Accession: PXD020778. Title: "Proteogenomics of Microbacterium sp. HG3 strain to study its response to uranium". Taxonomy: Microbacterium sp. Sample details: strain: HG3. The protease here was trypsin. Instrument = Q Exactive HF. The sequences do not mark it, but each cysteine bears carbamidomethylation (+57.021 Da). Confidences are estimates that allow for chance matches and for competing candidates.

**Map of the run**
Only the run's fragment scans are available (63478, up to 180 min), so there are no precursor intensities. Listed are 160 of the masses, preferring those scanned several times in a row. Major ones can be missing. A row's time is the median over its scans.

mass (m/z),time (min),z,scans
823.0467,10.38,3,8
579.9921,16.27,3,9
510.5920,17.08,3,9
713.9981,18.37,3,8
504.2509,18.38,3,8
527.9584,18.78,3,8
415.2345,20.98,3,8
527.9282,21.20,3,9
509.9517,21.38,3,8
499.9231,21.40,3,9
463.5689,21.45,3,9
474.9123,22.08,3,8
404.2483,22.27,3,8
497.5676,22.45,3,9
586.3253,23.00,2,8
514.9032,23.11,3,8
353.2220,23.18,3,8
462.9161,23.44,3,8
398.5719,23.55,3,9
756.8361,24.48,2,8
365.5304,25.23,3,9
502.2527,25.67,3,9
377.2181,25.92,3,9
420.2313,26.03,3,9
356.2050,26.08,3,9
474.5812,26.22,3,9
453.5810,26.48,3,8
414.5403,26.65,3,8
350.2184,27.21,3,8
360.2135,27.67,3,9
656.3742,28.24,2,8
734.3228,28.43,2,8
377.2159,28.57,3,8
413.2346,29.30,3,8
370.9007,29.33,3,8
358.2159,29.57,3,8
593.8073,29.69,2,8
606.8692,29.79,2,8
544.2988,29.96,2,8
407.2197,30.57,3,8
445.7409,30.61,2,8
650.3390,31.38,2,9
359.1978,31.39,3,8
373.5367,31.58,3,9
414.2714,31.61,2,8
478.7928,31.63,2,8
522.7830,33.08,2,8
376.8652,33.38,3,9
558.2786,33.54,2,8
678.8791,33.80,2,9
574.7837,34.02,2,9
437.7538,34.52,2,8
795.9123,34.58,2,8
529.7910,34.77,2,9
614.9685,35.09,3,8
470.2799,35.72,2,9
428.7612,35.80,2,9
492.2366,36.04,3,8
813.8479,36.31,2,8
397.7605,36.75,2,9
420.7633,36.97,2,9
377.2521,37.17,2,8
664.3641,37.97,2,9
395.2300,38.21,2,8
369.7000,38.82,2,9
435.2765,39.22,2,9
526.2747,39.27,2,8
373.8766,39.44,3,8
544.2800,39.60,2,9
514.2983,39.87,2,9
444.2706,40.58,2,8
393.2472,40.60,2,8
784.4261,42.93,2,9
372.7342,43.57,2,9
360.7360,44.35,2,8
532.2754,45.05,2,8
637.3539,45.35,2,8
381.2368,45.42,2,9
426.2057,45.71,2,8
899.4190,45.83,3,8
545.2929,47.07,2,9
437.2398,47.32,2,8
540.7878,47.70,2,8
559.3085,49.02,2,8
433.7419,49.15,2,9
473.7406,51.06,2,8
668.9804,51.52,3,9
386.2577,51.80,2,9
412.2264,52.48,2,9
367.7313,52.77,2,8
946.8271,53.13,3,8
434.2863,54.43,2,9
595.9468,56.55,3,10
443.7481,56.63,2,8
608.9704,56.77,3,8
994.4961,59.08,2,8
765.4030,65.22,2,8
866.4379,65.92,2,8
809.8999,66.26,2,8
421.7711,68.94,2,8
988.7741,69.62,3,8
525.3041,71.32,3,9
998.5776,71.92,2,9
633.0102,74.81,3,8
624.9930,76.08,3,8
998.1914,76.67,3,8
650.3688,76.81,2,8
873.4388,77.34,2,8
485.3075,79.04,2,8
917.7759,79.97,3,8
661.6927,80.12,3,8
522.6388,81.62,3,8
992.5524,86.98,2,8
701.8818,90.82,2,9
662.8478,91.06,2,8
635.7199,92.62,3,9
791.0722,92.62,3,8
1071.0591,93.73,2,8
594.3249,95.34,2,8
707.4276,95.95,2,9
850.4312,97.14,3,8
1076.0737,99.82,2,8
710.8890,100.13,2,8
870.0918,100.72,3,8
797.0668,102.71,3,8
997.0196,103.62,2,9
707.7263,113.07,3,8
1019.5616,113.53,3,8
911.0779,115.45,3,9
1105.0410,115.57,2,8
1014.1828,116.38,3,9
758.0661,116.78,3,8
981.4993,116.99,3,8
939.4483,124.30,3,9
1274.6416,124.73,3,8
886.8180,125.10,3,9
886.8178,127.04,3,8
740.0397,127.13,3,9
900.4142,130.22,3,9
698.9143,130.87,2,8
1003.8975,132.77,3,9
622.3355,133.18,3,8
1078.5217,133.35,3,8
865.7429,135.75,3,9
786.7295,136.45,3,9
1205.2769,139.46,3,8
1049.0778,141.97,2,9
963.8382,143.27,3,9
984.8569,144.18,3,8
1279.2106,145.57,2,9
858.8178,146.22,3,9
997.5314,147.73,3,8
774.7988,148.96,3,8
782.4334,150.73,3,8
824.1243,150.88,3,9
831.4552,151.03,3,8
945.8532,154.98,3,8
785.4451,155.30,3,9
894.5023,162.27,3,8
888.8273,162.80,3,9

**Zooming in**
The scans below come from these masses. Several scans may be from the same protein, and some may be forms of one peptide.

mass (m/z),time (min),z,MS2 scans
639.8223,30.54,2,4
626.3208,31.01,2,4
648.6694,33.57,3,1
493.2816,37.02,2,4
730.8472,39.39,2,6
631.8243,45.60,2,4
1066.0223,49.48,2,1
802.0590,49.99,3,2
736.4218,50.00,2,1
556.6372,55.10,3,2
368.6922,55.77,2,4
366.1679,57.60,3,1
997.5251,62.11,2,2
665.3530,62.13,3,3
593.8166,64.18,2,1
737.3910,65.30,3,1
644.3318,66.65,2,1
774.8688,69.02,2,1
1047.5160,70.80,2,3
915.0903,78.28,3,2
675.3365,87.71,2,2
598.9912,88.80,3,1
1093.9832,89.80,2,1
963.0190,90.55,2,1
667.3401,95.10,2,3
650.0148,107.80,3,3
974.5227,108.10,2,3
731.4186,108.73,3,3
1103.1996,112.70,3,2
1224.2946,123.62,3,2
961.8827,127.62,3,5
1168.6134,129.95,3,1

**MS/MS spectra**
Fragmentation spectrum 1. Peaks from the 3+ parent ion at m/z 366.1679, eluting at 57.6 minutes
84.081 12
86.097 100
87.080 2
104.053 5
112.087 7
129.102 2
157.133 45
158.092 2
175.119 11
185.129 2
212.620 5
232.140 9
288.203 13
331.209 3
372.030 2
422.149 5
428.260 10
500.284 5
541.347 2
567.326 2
Explained peaks: none made
Candidate: no peptide assigned

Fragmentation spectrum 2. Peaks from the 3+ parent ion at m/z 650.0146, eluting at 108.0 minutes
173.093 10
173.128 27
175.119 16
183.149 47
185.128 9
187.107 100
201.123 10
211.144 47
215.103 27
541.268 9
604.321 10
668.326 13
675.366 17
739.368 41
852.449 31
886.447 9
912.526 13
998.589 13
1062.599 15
Explained peaks: y6+ 668.326, y7+ +A 739.368, y8+ +I 852.449, y10+ +PL 1062.599, b2+ +DV 215.103, b9+ 886.447, y7-CH4SO+ 675.366, y10-CH4SO+ 998.589, a2+ 187.107, internal VT-CO 173.128, internal IP-CO 183.149, internal AI 185.128, internal VT 201.123, internal IP 211.144
Candidate: DVTGTVEAIPLIASSIM[Oxidation]SK - 90%

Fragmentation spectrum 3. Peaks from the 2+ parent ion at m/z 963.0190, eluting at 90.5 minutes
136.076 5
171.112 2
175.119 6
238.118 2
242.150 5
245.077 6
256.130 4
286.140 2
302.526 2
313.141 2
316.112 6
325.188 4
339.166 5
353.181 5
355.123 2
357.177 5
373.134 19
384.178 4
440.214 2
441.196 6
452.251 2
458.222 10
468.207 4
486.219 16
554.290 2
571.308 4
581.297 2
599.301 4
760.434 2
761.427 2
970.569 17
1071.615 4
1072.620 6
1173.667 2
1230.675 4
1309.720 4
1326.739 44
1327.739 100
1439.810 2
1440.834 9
Explained peaks: y1+ +R 175.119, y8+ 760.434, y10+ +PI 970.569, y11+ +T 1071.615, y14+ +PGT 1326.739, y15+ +L 1439.810, b2+ +DE 245.077, b3+ +A 316.112, b4+ +G 373.134, b5+ +L 486.219, b6+ +L 599.301, y14-NH3+ 1309.720, b4-H2O+ 355.123, b5-H2O+ 468.207, b6-H2O+ 581.297, a5+ 458.222, a6+ 571.308, internal GL 171.112, internal PGT-H2O 238.118, internal AGL 242.150, internal PGT 256.130, internal PIGG 325.188, internal PGTT 357.177
Candidate: DEAGLLPGTTPIGGGTILSR - 90%

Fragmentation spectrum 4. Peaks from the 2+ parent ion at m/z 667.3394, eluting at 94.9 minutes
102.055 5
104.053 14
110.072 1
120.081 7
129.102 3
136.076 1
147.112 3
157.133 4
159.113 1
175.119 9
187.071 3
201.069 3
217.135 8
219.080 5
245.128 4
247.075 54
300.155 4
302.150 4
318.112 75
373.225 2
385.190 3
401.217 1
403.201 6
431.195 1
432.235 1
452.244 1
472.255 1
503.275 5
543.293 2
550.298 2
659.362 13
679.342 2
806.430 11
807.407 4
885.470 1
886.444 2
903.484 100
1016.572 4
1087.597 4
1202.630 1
Explained peaks: y1+ +R 175.119, y3+ +AW 432.235, y4+ +A 503.275, y6+ +GV 659.362, y7+ +F 806.430, y8+ +P 903.484, y8++ 452.244, y9+ +L 1016.572, y10+ +A 1087.597, y11+ +D 1202.630, b2+ +MD 247.075, b3+ +A 318.112, b4+ +L 431.195, a2+ 219.080, a4+ 403.201, internal DA 187.071, internal PF-CO 217.135, internal PF 245.128, internal DAL 300.155, internal PFG 302.150, internal PFGV 401.217, internal PFGVA 472.255, internal PFGVAA 543.293, imm M 104.053, imm F 120.081
Candidate: MDALPFGVAAWR - 99%

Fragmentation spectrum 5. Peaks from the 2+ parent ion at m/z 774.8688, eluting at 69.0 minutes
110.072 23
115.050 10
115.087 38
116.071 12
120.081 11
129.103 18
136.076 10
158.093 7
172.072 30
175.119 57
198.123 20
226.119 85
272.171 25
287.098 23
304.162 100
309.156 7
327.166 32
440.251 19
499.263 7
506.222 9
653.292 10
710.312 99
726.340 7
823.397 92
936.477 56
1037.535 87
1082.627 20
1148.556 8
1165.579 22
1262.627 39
Explained peaks: y1+ +R 175.119, y2+ +E 304.162, y4+ +SD 506.222, y5+ +F 653.292, y6+ +G 710.312, y7+ +L 823.397, y8+ +L 936.477, y9+ +T 1037.535, y10+ +Q 1165.579, y11+ +P 1262.627, b2+ +GG 115.050, b3+ +G 172.072, b4+ +D 287.098, b8+ 726.340, y1-NH3+ 158.093, y10-NH3+ 1148.556, internal PQ-CO 198.123, internal PQ 226.119, internal PQT-H2O 309.156, internal PQT 327.166, internal PQTL 440.251, imm F 120.081
Candidate: GGGDPQTLLGFSDER - 99%

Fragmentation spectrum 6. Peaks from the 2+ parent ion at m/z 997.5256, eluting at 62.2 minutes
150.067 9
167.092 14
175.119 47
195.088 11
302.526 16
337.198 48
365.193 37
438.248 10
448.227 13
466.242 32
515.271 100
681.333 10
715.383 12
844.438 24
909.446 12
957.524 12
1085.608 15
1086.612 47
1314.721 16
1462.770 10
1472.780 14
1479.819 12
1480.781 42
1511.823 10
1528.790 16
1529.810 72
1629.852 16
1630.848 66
Explained peaks: y1+ +R 175.119, y4+ +PGW 515.271, y6+ +SI 715.383, y7+ +E 844.438, y8+ +L 957.524, y9+ +K 1085.608, y14+ 1528.790, y15+ +T 1629.852, b4+ 365.193, b5+ +T 466.242, b8+ +GGT 681.333, b10+ +LD 909.446, b5-H2O+ 448.227, b15-NH3+ 1462.770, a4+ 337.198, a5+ 438.248, internal GH-CO 167.092, internal GH 195.088
Candidate: GLGHTGGTLDKLESIPGWR - 99%

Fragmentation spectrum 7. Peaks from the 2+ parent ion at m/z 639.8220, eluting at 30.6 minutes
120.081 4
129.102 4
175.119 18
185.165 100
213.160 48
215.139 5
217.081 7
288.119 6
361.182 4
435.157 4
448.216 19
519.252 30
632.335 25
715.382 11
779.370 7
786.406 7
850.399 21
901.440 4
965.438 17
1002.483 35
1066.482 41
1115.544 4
Explained peaks: y1+ +R 175.119, y3+ +GE 361.182, y4+ +S 448.216, y5+ +A 519.252, y6+ +I 632.335, y7+ +M[Oxidation] 779.370, y8+ +A 850.399, y9+ +D 965.438, y10+ +T 1066.482, b2+ +VL 213.160, y8-CH4SO+ 786.406, y9-CH4SO+ 901.440, y10-CH4SO+ 1002.483, a2+ 185.165, internal LT 215.139, internal TD 217.081, internal TDA 288.119, internal TDAM[Oxidation] 435.157
Candidate: VLTDAM[Oxidation]IASGER - 99%

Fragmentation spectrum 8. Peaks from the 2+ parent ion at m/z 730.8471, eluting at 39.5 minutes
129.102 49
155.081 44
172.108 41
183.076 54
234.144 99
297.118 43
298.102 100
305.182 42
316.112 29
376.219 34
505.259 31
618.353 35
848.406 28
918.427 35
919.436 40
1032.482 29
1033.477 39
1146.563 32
Explained peaks: y2+ +SK 234.144, y3+ +A 305.182, y4+ +A 376.219, y5+ +E 505.259, y6+ +I 618.353, y8+ +N[Deamidated]D 848.406, y9+ +A 919.436, y10+ +N 1033.477, y11+ +L 1146.563, y1-H2O+ 129.102, b2-NH3+ 183.076, b3-H2O+ 297.118, b3-NH3+ 298.102, a2+ 172.108
Candidate: QADLNAN[Deamidated]DIEAASK - 95%

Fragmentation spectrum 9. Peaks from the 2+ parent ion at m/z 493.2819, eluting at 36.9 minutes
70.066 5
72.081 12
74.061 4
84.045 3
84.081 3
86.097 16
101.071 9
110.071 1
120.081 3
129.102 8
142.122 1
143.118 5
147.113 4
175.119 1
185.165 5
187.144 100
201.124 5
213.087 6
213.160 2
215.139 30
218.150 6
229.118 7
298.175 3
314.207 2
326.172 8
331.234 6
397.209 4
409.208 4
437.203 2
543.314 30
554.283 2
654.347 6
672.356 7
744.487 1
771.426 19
Explained peaks: y1+ +K 147.113, y2+ +A 218.150, y3+ +I 331.234, y5+ +PD 543.314, y6+ +E 672.356, y7+ +V 771.426, b2+ +TL 215.139, b3+ +V 314.207, y1-H2O+ 129.102, y2-NH3+ 201.124, y6-H2O+ 654.347, a1+ 74.061, a2+ 187.144, internal LV-CO 185.165, internal PD 213.087, internal LV 213.160, internal VE 229.118, internal VEP 326.172, internal PDIA 397.209, imm P 70.066, imm V 72.081, imm E-H2O 84.045, imm K-NH3 84.081, imm L/I 86.097
Candidate: TLVEPDIAK - 99%

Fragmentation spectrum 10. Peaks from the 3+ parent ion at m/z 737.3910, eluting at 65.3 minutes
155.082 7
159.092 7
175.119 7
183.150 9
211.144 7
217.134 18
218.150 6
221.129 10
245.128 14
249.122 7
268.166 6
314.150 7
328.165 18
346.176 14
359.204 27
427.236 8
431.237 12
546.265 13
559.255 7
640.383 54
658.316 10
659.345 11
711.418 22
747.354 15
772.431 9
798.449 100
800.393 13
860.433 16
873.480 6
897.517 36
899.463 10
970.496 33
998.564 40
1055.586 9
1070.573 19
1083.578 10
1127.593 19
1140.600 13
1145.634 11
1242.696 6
Explained peaks: y2+ +AK 218.150, y7+ 747.354, y8+ +I 860.433, y10+ +PL 1070.573, y11+ +G 1127.593, b8+ 800.393, b9+ +V 899.463, b10+ +A 970.496, b11+ +I 1083.578, b12+ +G 1140.600, a11+ 1055.586, internal IGP 268.166
Candidate: IGRGTEEGVAIGPLIDEDAVAK - 90%
Further peaks fit a co-eluting peptide: SGSPFTVSAPALPSR, charge 2, m/z 737.39; its peaks: y1+ 175.119, y3+ 359.204, y6+ 640.383, y7+ 711.418, y8+ 798.449, y9+ 897.517, y10+ 998.564, y11+ 1145.634

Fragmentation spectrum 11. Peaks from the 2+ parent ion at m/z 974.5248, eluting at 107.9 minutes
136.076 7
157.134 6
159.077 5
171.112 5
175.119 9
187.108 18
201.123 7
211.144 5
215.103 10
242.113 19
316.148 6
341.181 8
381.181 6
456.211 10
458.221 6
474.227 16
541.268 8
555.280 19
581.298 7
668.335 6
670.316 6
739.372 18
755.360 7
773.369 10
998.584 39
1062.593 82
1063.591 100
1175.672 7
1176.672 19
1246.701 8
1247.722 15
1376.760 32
Same neutral mass as scan 2, at another charge and at about the same time. Recurring here: scan 2's b2+, y6+, y7+ and y10+.
Explained peaks: y3+ +M[Oxidation]SK 381.181, y5+ +SI 581.298, y6+ +S 668.335, y7+ +A 739.372, y10+ +PLI 1062.593, y11+ +I 1175.672, y12+ +A 1246.701, b2+ +DV 215.103, b3+ +T 316.148, b5+ +GT 474.227, b8+ +VEA 773.369, y10-CH4SO+ 998.584, b5-H2O+ 456.211, b6-H2O+ 555.280, b8-H2O+ 755.360, a2+ 187.108, internal TG 159.077, internal VT 201.123, internal IP 211.144, y10+ 13C 1063.591
Candidate: DVTGTVEAIPLIASSIM[Oxidation]SK - 90%

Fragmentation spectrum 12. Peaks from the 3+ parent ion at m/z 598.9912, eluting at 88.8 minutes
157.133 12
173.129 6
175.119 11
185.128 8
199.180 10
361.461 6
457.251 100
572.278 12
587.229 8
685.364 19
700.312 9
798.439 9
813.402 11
Explained peaks: y1+ +R 175.119, y4+ +PQG 457.251, y5+ +D 572.278, y6+ +L 685.364, y7+ +I 798.439, b2+ +LA 185.128, a2+ 157.133, internal PGDSTE 587.229
Candidate: LAPGDSTELLILDPQGR - 90%

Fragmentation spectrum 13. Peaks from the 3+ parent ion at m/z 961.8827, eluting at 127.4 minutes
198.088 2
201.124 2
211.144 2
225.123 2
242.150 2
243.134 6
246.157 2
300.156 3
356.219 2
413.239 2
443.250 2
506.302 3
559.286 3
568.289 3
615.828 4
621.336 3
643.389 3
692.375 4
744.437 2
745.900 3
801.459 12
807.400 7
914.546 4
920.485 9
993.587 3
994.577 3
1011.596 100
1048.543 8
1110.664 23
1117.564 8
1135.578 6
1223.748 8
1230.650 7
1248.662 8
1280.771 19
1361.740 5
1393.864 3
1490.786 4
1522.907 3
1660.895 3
Explained peaks: y2+ +AR 246.157, y6+ 643.389, y7+ +T 744.437, y8+ +G 801.459, y9+ +L 914.546, y10+ +P 1011.596, y10++ 506.302, y11+ +V 1110.664, y12+ +I 1223.748, y13+ +G 1280.771, y14+ +L 1393.864, y15+ +E 1522.907, b3+ +AVA 242.150, b6+ +EHL 621.336, b7+ +A 692.375, b8+ +D 807.400, b9+ +I 920.485, b10+ +Q 1048.543, b11+ +S 1135.578, b11++ 568.289, b12+ +L 1248.662, b13+ +I 1361.740, b14+ +E 1490.786, b14++ 745.900, b16+ +LG 1660.895, y10-H2O+ 993.587, y10-NH3+ 994.577, b11-H2O+ 1117.564, b11-H2O++ 559.286, b12-H2O+ 1230.650, b12-H2O++ 615.828, internal SL 201.124, internal PL 211.144, internal IE-H2O 225.123, internal IE 243.134, internal VAE 300.156, internal LIE 356.219, internal LADI 413.239, internal SLIE 443.250
Candidate: AVAEHLADIQSLIELGIVPLGTGNLLAR - 99%

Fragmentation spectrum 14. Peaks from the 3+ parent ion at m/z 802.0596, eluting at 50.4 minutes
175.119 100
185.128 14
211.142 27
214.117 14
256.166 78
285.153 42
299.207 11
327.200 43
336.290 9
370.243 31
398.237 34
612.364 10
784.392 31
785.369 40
Explained peaks: y1+ +R 175.119, b3+ +AAI 256.166, b4+ +A 327.200, b5+ +A 398.237, b7+ +LT 612.364, a4+ 299.207, a5+ 370.243, internal AI 185.128
Candidate: AAIAALTGPQNEAEQM[Oxidation]RQAFDR - 60%

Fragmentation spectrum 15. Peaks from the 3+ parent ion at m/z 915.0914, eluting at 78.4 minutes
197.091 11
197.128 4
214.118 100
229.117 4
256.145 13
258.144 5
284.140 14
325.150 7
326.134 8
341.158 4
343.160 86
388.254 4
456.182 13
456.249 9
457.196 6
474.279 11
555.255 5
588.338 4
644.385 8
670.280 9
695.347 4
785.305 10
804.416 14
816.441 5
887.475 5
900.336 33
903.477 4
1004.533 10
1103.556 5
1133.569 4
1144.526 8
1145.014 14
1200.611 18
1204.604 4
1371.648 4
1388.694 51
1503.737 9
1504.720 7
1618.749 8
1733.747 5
Explained peaks: y4+ 474.279, y6+ +GI 644.385, y7+ +C 804.416, y8+ +V 903.477, y9+ +T 1004.533, y10+ +E 1133.569, y11+ +A 1204.604, y13+ +PS 1388.694, y14+ +D 1503.737, y15+ +D 1618.749, y21++ 1144.526, b2+ +NV 214.118, b3+ +E 343.160, b4+ +L 456.249, b2-NH3+ 197.091, b3-H2O+ 325.150, b3-NH3+ 326.134, internal VE 229.117, internal PW-CO 256.145, internal PW 284.140, internal PWGDV 555.255, internal PWGDVD 670.280
Candidate: NVELPWGDVDDDPSAETVCGIGNRK - 99%

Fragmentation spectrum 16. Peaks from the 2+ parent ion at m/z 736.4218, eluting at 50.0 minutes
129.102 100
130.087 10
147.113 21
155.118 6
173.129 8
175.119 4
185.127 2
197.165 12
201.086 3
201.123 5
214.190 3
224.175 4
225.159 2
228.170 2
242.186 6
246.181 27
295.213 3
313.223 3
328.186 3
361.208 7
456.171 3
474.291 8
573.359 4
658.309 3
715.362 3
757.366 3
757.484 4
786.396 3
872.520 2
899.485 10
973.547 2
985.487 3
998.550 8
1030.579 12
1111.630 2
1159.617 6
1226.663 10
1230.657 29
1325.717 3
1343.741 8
Explained peaks: y1+ +K 147.113, y2+ +V 246.181, y3+ +D 361.208, y4+ +L 474.291, y5+ +V 573.359, y7+ +AL 757.484, y9+ +TD 973.547, y10+ +G 1030.579, y11+ +E 1159.617, y12+ +A 1230.657, y13+ +I 1343.741, b2+ +KI 242.186, b3+ +A 313.223, b7+ 715.362, b8+ +A 786.396, b9+ +L 899.485, b10+ +V 998.550, b11+ +L 1111.630, b12+ +D 1226.663, b13+ +V 1325.717, y1-H2O+ 129.102, y1-NH3+ 130.087, y2-H2O+ 228.170, b2-H2O+ 224.175, b2-NH3+ 225.159, b3-H2O+ 295.213, a2+ 214.190, internal IA 185.127, internal AE 201.086, internal VLD 328.186
Candidate: KIAEGTDALVLDVK - 99%

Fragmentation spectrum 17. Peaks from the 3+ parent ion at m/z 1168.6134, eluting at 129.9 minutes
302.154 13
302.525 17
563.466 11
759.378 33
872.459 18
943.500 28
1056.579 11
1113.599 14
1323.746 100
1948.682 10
Explained peaks: y7+ 759.378, y8+ +I 872.459, y9+ +A 943.500, y10+ +L 1056.579, y11+ +G 1113.599, y13+ +PL 1323.746
Candidate: TM[Oxidation]VALGTDSGVATTALLTDMNVPLGLAIGNANEVR selected as M+2 - 30% or TMVALGTDSGVATTALLTDM[Oxidation]NVPLGLAIGNANEVR selected as M+2 - 30%
The doubt is over which residue is modified.

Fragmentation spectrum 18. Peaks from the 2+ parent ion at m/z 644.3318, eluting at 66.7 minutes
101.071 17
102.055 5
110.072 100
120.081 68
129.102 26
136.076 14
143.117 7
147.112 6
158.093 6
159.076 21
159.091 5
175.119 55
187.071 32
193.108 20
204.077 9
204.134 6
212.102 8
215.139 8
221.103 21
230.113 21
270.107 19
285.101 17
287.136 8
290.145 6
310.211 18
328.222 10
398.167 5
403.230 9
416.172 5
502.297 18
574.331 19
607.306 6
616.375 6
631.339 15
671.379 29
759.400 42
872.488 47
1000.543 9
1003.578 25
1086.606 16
Explained peaks: y1+ +R 175.119, y2+ +D 290.145, y3+ +L 403.230, y4+ +V 502.297, y5+ +E 631.339, y6+ +Q 759.400, y7+ +L 872.488, y8+ +Q 1000.543, b2+ +DA 187.071, b4+ +TQ 416.172, y1-NH3+ 158.093, b3-H2O+ 270.107, b4-H2O+ 398.167, a2+ 159.076, imm Q 101.071, imm E 102.055
Candidate: DATQLQEVLDR - 99%

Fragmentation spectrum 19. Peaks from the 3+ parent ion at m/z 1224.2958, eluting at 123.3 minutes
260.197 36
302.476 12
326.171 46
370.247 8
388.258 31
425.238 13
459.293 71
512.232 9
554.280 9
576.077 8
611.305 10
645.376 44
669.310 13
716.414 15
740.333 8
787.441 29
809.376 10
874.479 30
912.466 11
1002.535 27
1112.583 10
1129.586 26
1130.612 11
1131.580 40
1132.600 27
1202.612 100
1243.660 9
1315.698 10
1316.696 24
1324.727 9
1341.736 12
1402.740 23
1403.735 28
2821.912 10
Explained peaks: none made
Candidate: no confident match
A peptide near this m/z would explain some peaks: SLLSANSSAVQAIVGEPEVVEDASIAEQSAAWAQLK, charge 3, m/z 1223.63; its peaks: y2+ 260.197, y3+ 388.258, y4+ 459.293, y5+ 645.376, y6+ 716.414, y7+ 787.441, y8+ 874.479, y9+ 1002.535, b12+ 1129.586, y10+ 1131.580, y11+ 1202.612, y12+ 1315.698, b14+ 1341.736, y13+ 1402.740

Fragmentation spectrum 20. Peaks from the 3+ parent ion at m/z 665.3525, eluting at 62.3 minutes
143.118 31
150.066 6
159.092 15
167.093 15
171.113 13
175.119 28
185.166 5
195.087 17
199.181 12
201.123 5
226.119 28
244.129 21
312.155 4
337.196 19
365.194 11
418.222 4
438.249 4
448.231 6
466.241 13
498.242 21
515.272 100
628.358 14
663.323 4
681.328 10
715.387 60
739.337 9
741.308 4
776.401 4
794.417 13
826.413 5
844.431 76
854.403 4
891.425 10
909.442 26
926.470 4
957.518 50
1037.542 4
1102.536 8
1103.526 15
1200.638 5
Same neutral mass as scan 6, at another charge and at about the same time. Shared peaks include that scan's b5+, b8+, b10+, y1+, y4+, y6+, y7+ and y8+.
Explained peaks: y1+ +R 175.119, y3+ +GW 418.222, y4+ +P 515.272, y5+ +I 628.358, y6+ +S 715.387, y7+ +E 844.431, y8+ +L 957.518, y10+ +DK 1200.638, b2+ +GL 171.113, b4+ +GH 365.194, b5+ +T 466.241, b8+ +GGT 681.328, b9+ +L 794.417, b10+ +D 909.442, b11+ +K 1037.542, y4-NH3+ 498.242, y7-H2O+ 826.413, b5-H2O+ 448.231, b8-H2O+ 663.323, b9-H2O+ 776.401, b10-H2O+ 891.425, a2+ 143.118, a4+ 337.196, a5+ 438.249, internal GH-CO 167.093, internal GH 195.087, internal SI 201.123, internal DK 244.129, imm W 159.092
Candidate: GLGHTGGTLDKLESIPGWR - 99%

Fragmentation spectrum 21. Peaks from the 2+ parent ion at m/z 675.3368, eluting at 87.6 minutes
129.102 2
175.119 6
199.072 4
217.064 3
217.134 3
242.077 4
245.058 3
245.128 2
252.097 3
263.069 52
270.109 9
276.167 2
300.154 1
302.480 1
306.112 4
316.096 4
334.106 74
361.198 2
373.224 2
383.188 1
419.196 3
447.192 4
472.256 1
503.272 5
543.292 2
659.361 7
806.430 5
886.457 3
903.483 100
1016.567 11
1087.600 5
Relative to scan 4, the neutral mass is about 15.99 Da heavier. Recurring here: scan 4's y1+, y4+, y6+, y7+, y8+, y9+ and y10+. Shifted by that mass: that scan's b2+ to 263.069, b3+ to 334.106, b4+ to 447.192.
Explained peaks: y1+ +R 175.119, y2+ +W 361.198, y4+ +AA 503.272, y6+ +GV 659.361, y7+ +F 806.430, y8+ +P 903.483, y9+ +L 1016.567, y10+ +A 1087.600, b2+ +M[Oxidation]D 263.069, b3+ +A 334.106, b4+ +L 447.192, y8-NH3+ 886.457, b2-CH4SO+ 199.072, b2-H2O+ 245.058, b3-CH4SO+ 270.109, b3-H2O+ 316.096, a3+ 306.112, a4+ 419.196, internal PF-CO 217.134, internal PF 245.128, internal DAL 300.154, internal PFGVA 472.256, internal PFGVAA 543.292
Candidate: M[Oxidation]DALPFGVAAWR - 99%

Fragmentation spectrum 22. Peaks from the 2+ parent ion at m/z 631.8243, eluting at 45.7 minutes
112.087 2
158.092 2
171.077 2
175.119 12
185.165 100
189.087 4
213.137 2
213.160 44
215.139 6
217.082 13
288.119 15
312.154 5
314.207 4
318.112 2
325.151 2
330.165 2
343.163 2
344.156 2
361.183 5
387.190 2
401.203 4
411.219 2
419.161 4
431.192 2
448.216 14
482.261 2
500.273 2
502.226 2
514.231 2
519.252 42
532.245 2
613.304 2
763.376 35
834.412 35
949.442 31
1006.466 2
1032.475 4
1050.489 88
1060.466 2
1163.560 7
Against scan 7, the neutral mass is about 16.00 Da lighter. Shared peaks include scan 7's b2+, y1+, y3+, y4+ and y5+. Moved by the same mass: scan 7's y7+ to 763.376, y8+ to 834.412, y9+ to 949.442, y10+ to 1050.489.
Explained peaks: y1+ +R 175.119, y3+ +GE 361.183, y4+ +S 448.216, y5+ +A 519.252, y7+ +MI 763.376, y8+ +A 834.412, y9+ +D 949.442, y10+ +T 1050.489, b2+ +VL 213.160, b3+ +T 314.207, b5+ +DA 500.273, y1-NH3+ 158.092, y3-NH3+ 344.156, y4-NH3+ 431.192, y5-NH3+ 502.226, y10-H2O+ 1032.475, b4-H2O+ 411.219, b5-H2O+ 482.261, b6-H2O+ 613.304, a2+ 185.165, internal TD-CO 189.087, internal LT 215.139, internal TD 217.082, internal TDA 288.119, internal LTD-H2O 312.154, internal DAM 318.112, internal LTD 330.165, internal LTDA 401.203, internal TDAM 419.161, imm R-NH3 112.087
Candidate: VLTDAMIASGER - 99%

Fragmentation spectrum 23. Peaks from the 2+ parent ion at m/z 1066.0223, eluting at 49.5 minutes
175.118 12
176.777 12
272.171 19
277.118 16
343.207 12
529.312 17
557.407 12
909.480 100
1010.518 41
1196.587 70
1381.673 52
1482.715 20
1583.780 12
Explained peaks: y1+ +R 175.118, y2+ +P 272.171, y3+ +A 343.207, y5+ +SV 529.312, y9+ 909.480, y10+ +T 1010.518, y12+ +GE 1196.587, y14+ +GQ 1381.673, y15+ +T 1482.715, y16+ +T 1583.780, internal FE 277.118
Candidate: TVFEATTGQGETPPADSVAPR - 99%

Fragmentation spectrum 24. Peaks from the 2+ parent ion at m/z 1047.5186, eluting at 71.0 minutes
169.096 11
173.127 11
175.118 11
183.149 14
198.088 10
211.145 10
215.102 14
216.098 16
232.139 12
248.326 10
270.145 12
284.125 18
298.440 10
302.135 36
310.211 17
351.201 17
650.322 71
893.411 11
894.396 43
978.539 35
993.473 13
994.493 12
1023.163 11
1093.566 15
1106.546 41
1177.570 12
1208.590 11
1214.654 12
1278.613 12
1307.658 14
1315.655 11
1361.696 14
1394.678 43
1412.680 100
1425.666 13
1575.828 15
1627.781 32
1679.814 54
Explained peaks: y1+ +R 175.118, y2+ +G 232.139, y6+ 650.322, y8+ +ED 894.396, y9+ +V 993.473, y10+ +L 1106.546, y11+ +A 1177.570, y12+ +T 1278.613, y13+ +M[Oxidation] 1425.666, b3+ +ASG 216.098, b3-H2O+ 198.088, internal PAT 270.145
Candidate: ASGAPATLM[Oxidation]TALVEDPTGYGR - 90%

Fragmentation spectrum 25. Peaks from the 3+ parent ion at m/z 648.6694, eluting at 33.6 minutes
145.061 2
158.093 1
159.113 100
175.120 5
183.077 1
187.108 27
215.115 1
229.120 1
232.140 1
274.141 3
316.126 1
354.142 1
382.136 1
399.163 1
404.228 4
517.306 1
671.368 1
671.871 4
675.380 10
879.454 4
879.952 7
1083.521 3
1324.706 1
Explained peaks: y1+ +R 175.120, y2+ +G 232.140, y4+ +AT 404.228, y5+ +I 517.306, y7+ +SA 675.380, y13++ 671.368, y18++ 879.454, b2+ +SV 187.108, b3+ +S 274.141, y1-NH3+ 158.093, y2-NH3+ 215.115, y13-NH3+ 1324.706, a2+ 159.113, internal SG 145.061, internal LD 229.120, internal SGNG 316.126, y18++ 13C 879.952
Candidate: SVSGNGTPGQRLDSAIATGR - 90%

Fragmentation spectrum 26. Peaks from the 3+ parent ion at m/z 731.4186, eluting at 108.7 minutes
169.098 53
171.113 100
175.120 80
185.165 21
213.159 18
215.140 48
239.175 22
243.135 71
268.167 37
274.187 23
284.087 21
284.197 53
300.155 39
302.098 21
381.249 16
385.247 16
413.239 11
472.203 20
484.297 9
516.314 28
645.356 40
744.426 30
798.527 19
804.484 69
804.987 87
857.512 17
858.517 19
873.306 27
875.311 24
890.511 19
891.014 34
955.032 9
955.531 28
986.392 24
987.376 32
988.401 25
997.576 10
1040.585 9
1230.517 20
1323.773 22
Explained peaks: y1+ +R 175.120, y7+ 798.527, y16++ 804.484, y18++ +GD 890.511, y19++ +E 955.032, b2+ +LG 171.113, b3+ +I 284.197, b4+ +E 413.239, y4-NH3+ 484.297, y9-NH3+ 997.576, y13-NH3+ 1323.773, a4+ 385.247, internal PAV 268.167, internal EGD-H2O 284.087, internal GIE 300.155, internal EGD 302.098, internal PAVL 381.249, y16++ 13C 804.987, y18++ 13C 891.014
Candidate: LGIEGDPAVLAAASEALIGIRR - 90%

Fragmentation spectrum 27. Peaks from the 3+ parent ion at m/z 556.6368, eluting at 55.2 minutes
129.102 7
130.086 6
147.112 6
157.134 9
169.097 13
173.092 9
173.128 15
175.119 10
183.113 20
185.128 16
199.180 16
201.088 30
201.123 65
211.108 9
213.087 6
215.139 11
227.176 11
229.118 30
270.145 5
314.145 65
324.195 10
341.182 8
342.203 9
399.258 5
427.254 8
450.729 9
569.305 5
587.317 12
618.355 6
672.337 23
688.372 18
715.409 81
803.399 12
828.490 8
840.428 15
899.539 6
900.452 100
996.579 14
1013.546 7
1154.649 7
Explained peaks: y1+ +R 175.119, y6+ 688.372, y7+ +D 803.399, y8+ +P 900.452, y8++ 450.729, b2+ +EV 229.118, b3+ +L 342.203, b2-H2O+ 211.108, b3-H2O+ 324.195, a2+ 201.123, internal LLAE 427.254
Candidate: EVLLAEIPDAEQGKR - 99%

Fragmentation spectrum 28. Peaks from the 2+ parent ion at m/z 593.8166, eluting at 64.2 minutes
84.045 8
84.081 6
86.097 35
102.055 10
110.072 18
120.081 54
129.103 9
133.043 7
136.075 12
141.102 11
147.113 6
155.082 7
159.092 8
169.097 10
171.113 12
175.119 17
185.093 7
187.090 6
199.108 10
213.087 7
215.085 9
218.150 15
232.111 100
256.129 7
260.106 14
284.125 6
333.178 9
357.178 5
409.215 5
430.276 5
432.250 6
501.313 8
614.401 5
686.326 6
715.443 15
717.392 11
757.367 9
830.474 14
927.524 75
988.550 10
Explained peaks: y1+ +R 175.119, y4+ +ALA 430.276, y5+ +A 501.313, y6+ +L 614.401, y7+ +T 715.443, y8+ +D 830.474, y9+ +P 927.524, b2+ +CV 260.106, b6+ 686.326, b7+ +A 757.367, a1+ 133.043, a2+ 232.111, internal PD-CO 185.093, internal PD 213.087, imm L/I 86.097
Candidate: CVPDTLAALAR - 99%

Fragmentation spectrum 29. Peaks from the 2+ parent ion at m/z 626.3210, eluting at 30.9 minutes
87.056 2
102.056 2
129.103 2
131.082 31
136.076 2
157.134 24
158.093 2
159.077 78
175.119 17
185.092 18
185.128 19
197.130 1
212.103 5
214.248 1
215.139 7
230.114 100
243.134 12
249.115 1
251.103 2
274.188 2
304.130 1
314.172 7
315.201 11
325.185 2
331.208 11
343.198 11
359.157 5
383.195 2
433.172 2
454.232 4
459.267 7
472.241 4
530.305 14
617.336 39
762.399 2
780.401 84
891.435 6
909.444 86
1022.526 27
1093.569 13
Explained peaks: y1+ +R 175.119, y2+ +V 274.188, y3+ +G 331.208, y4+ +Q 459.267, y5+ +A 530.305, y6+ +S 617.336, y7+ +Y 780.401, y8+ +E 909.444, y9+ +L 1022.526, y10+ +A 1093.569, b2+ +SA 159.077, b3+ +A 230.114, b4+ +L 343.198, b5+ +E 472.241, y1-NH3+ 158.093, y8-H2O+ 891.435, b3-H2O+ 212.103, b4-H2O+ 325.185, b5-H2O+ 454.232, a2+ 131.082, a4+ 315.201, internal AL-CO 157.134, internal AL 185.128, internal LE-CO 215.139, internal LE 243.134, internal YS 251.103, internal ALE 314.172, imm E 102.056, imm Y 136.076
Candidate: SAALEYSAQGVR - 99%

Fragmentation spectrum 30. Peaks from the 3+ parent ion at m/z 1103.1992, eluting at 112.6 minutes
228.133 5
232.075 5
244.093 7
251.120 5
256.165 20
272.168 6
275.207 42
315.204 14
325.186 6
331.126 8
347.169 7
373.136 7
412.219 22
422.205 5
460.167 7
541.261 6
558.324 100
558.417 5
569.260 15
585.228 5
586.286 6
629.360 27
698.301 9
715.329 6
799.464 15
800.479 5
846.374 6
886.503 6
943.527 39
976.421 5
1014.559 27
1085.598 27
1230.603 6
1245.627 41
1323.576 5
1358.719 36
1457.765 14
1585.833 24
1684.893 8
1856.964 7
Explained peaks: y2+ +KK 275.207, y5+ +PAD 558.324, y6+ +A 629.360, y8+ +GL 799.464, y9+ +S 886.503, y10+ +G 943.527, y11+ +A 1014.559, y12+ +A 1085.598, y13+ +C 1245.627, y14+ +I 1358.719, y15+ +V 1457.765, y17+ +GA 1585.833, y18+ +V 1684.893, y20+ +GD 1856.964, b3+ +AAL 256.165, b6+ +SNE 586.286, b7+ +E 715.329, b8+ +M 846.374, b12+ 1323.576, b4-H2O+ 325.186, b6-NH3+ 569.260, b7-NH3+ 698.301, b9-NH3+ 976.421, internal VGA 228.133, internal CA 232.075, internal NE 244.093, internal SNE 331.126, internal NEE 373.136, internal PADK 412.219, internal SNEE 460.167
Candidate: AALSNEEMFAQMQGDVGAVICAAGSGLAPADKK - 99%

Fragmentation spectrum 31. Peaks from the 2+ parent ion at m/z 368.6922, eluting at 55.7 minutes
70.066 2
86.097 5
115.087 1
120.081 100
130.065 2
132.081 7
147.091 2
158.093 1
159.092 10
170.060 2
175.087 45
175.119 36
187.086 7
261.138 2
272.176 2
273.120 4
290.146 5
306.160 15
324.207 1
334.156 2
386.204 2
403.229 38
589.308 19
Explained peaks: none made
Candidate: unknown

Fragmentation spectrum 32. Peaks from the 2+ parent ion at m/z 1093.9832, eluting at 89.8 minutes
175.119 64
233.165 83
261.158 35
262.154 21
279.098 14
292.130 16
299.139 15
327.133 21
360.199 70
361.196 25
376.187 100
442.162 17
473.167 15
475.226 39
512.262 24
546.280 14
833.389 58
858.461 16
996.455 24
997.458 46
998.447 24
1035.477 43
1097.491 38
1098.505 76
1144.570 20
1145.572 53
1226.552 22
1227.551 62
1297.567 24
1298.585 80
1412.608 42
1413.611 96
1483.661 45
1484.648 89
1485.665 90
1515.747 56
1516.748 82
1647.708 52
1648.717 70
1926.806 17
Explained peaks: none made
Candidate: no confident match
A peptide near this m/z would explain some peaks: LFDYYADAETYGTENAWR, charge 2, m/z 1092.98; its peaks: y1+ 175.119, b2+ 261.158, y2+ 361.196, b3+ 376.187, y4+ 546.280, y7+ 833.389, y8+ 996.455, y12+ 1412.608

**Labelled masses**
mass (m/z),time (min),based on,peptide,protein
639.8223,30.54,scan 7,VLTDAM[Oxidation]IASGER,Thymidine phosphorylase (A0A4Y4B3K9)
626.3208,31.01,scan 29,SAALEYSAQGVR,-
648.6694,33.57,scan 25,SVSGNGTPGQRLDSAIATGR,-
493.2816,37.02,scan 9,TLVEPDIAK,-
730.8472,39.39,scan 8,QADLNAN[Deamidated]DIEAASK,-
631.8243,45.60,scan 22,VLTDAMIASGER,Thymidine phosphorylase (A0A4Y4B3K9)
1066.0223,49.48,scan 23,TVFEATTGQGETPPADSVAPR,a variant or close relative of xseA
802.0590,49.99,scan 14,AAIAALTGPQNEAEQM[Oxidation]RQAFDR (uncertain),-
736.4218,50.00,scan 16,KIAEGTDALVLDVK,Thymidine phosphorylase (A0A4Y4B3K9)
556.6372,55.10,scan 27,EVLLAEIPDAEQGKR,-
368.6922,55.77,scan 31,unlabelled,-
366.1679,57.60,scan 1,unlabelled,-
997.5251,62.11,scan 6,GLGHTGGTLDKLESIPGWR,Thymidine phosphorylase (A0A4Y4B3K9)
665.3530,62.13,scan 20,GLGHTGGTLDKLESIPGWR,Thymidine phosphorylase (A0A4Y4B3K9)
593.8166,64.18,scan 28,CVPDTLAALAR,xseA
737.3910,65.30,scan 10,IGRGTEEGVAIGPLIDEDAVAK,-
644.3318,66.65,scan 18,DATQLQEVLDR,-
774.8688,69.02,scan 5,GGGDPQTLLGFSDER,xseA
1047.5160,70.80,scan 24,ASGAPATLM[Oxidation]TALVEDPTGYGR,-
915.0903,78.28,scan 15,NVELPWGDVDDDPSAETVCGIGNRK,-
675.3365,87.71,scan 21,M[Oxidation]DALPFGVAAWR,Thymidine phosphorylase (A0A4Y4B3K9)
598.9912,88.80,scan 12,LAPGDSTELLILDPQGR,-
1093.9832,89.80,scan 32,unlabelled,-
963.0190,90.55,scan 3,DEAGLLPGTTPIGGGTILSR,-
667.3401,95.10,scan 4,MDALPFGVAAWR,Thymidine phosphorylase (A0A4Y4B3K9)
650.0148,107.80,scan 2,DVTGTVEAIPLIASSIM[Oxidation]SK,Thymidine phosphorylase (A0A4Y4B3K9)
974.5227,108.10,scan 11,DVTGTVEAIPLIASSIM[Oxidation]SK,Thymidine phosphorylase (A0A4Y4B3K9)
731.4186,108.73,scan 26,LGIEGDPAVLAAASEALIGIRR,-
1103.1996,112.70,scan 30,AALSNEEMFAQMQGDVGAVICAAGSGLAPADKK,Thymidine phosphorylase (A0A4Y4B3K9)
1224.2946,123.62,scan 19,unlabelled,-
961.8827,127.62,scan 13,AVAEHLADIQSLIELGIVPLGTGNLLAR,-
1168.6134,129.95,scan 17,TM[Oxidation]VALGTDSGVATTALLTDMNVPLGLAIGNANEVR selected as M+2 (only a guess),"Thymidine phosphorylase (A0A4Y4B3K9), if the peptide is right"

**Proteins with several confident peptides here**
- Scans 2, 4, 6, 7, 11, 16, 20, 21, 22 and 30: 6 peptides of Thymidine phosphorylase (MLI01_12130, A0A4Y4B3K9, Microbacterium maritypicum). These scans cover residues 69-80, 125-176, 182-214 and 351-362 of its 437 residues. Scan 17 may belong here too.
- Scans 5, 23 and 28: 3 peptides of Exodeoxyribonuclease 7 large subunit (xseA, A0AAJ5SI51, Microbacterium maritypicum) or of its close relatives.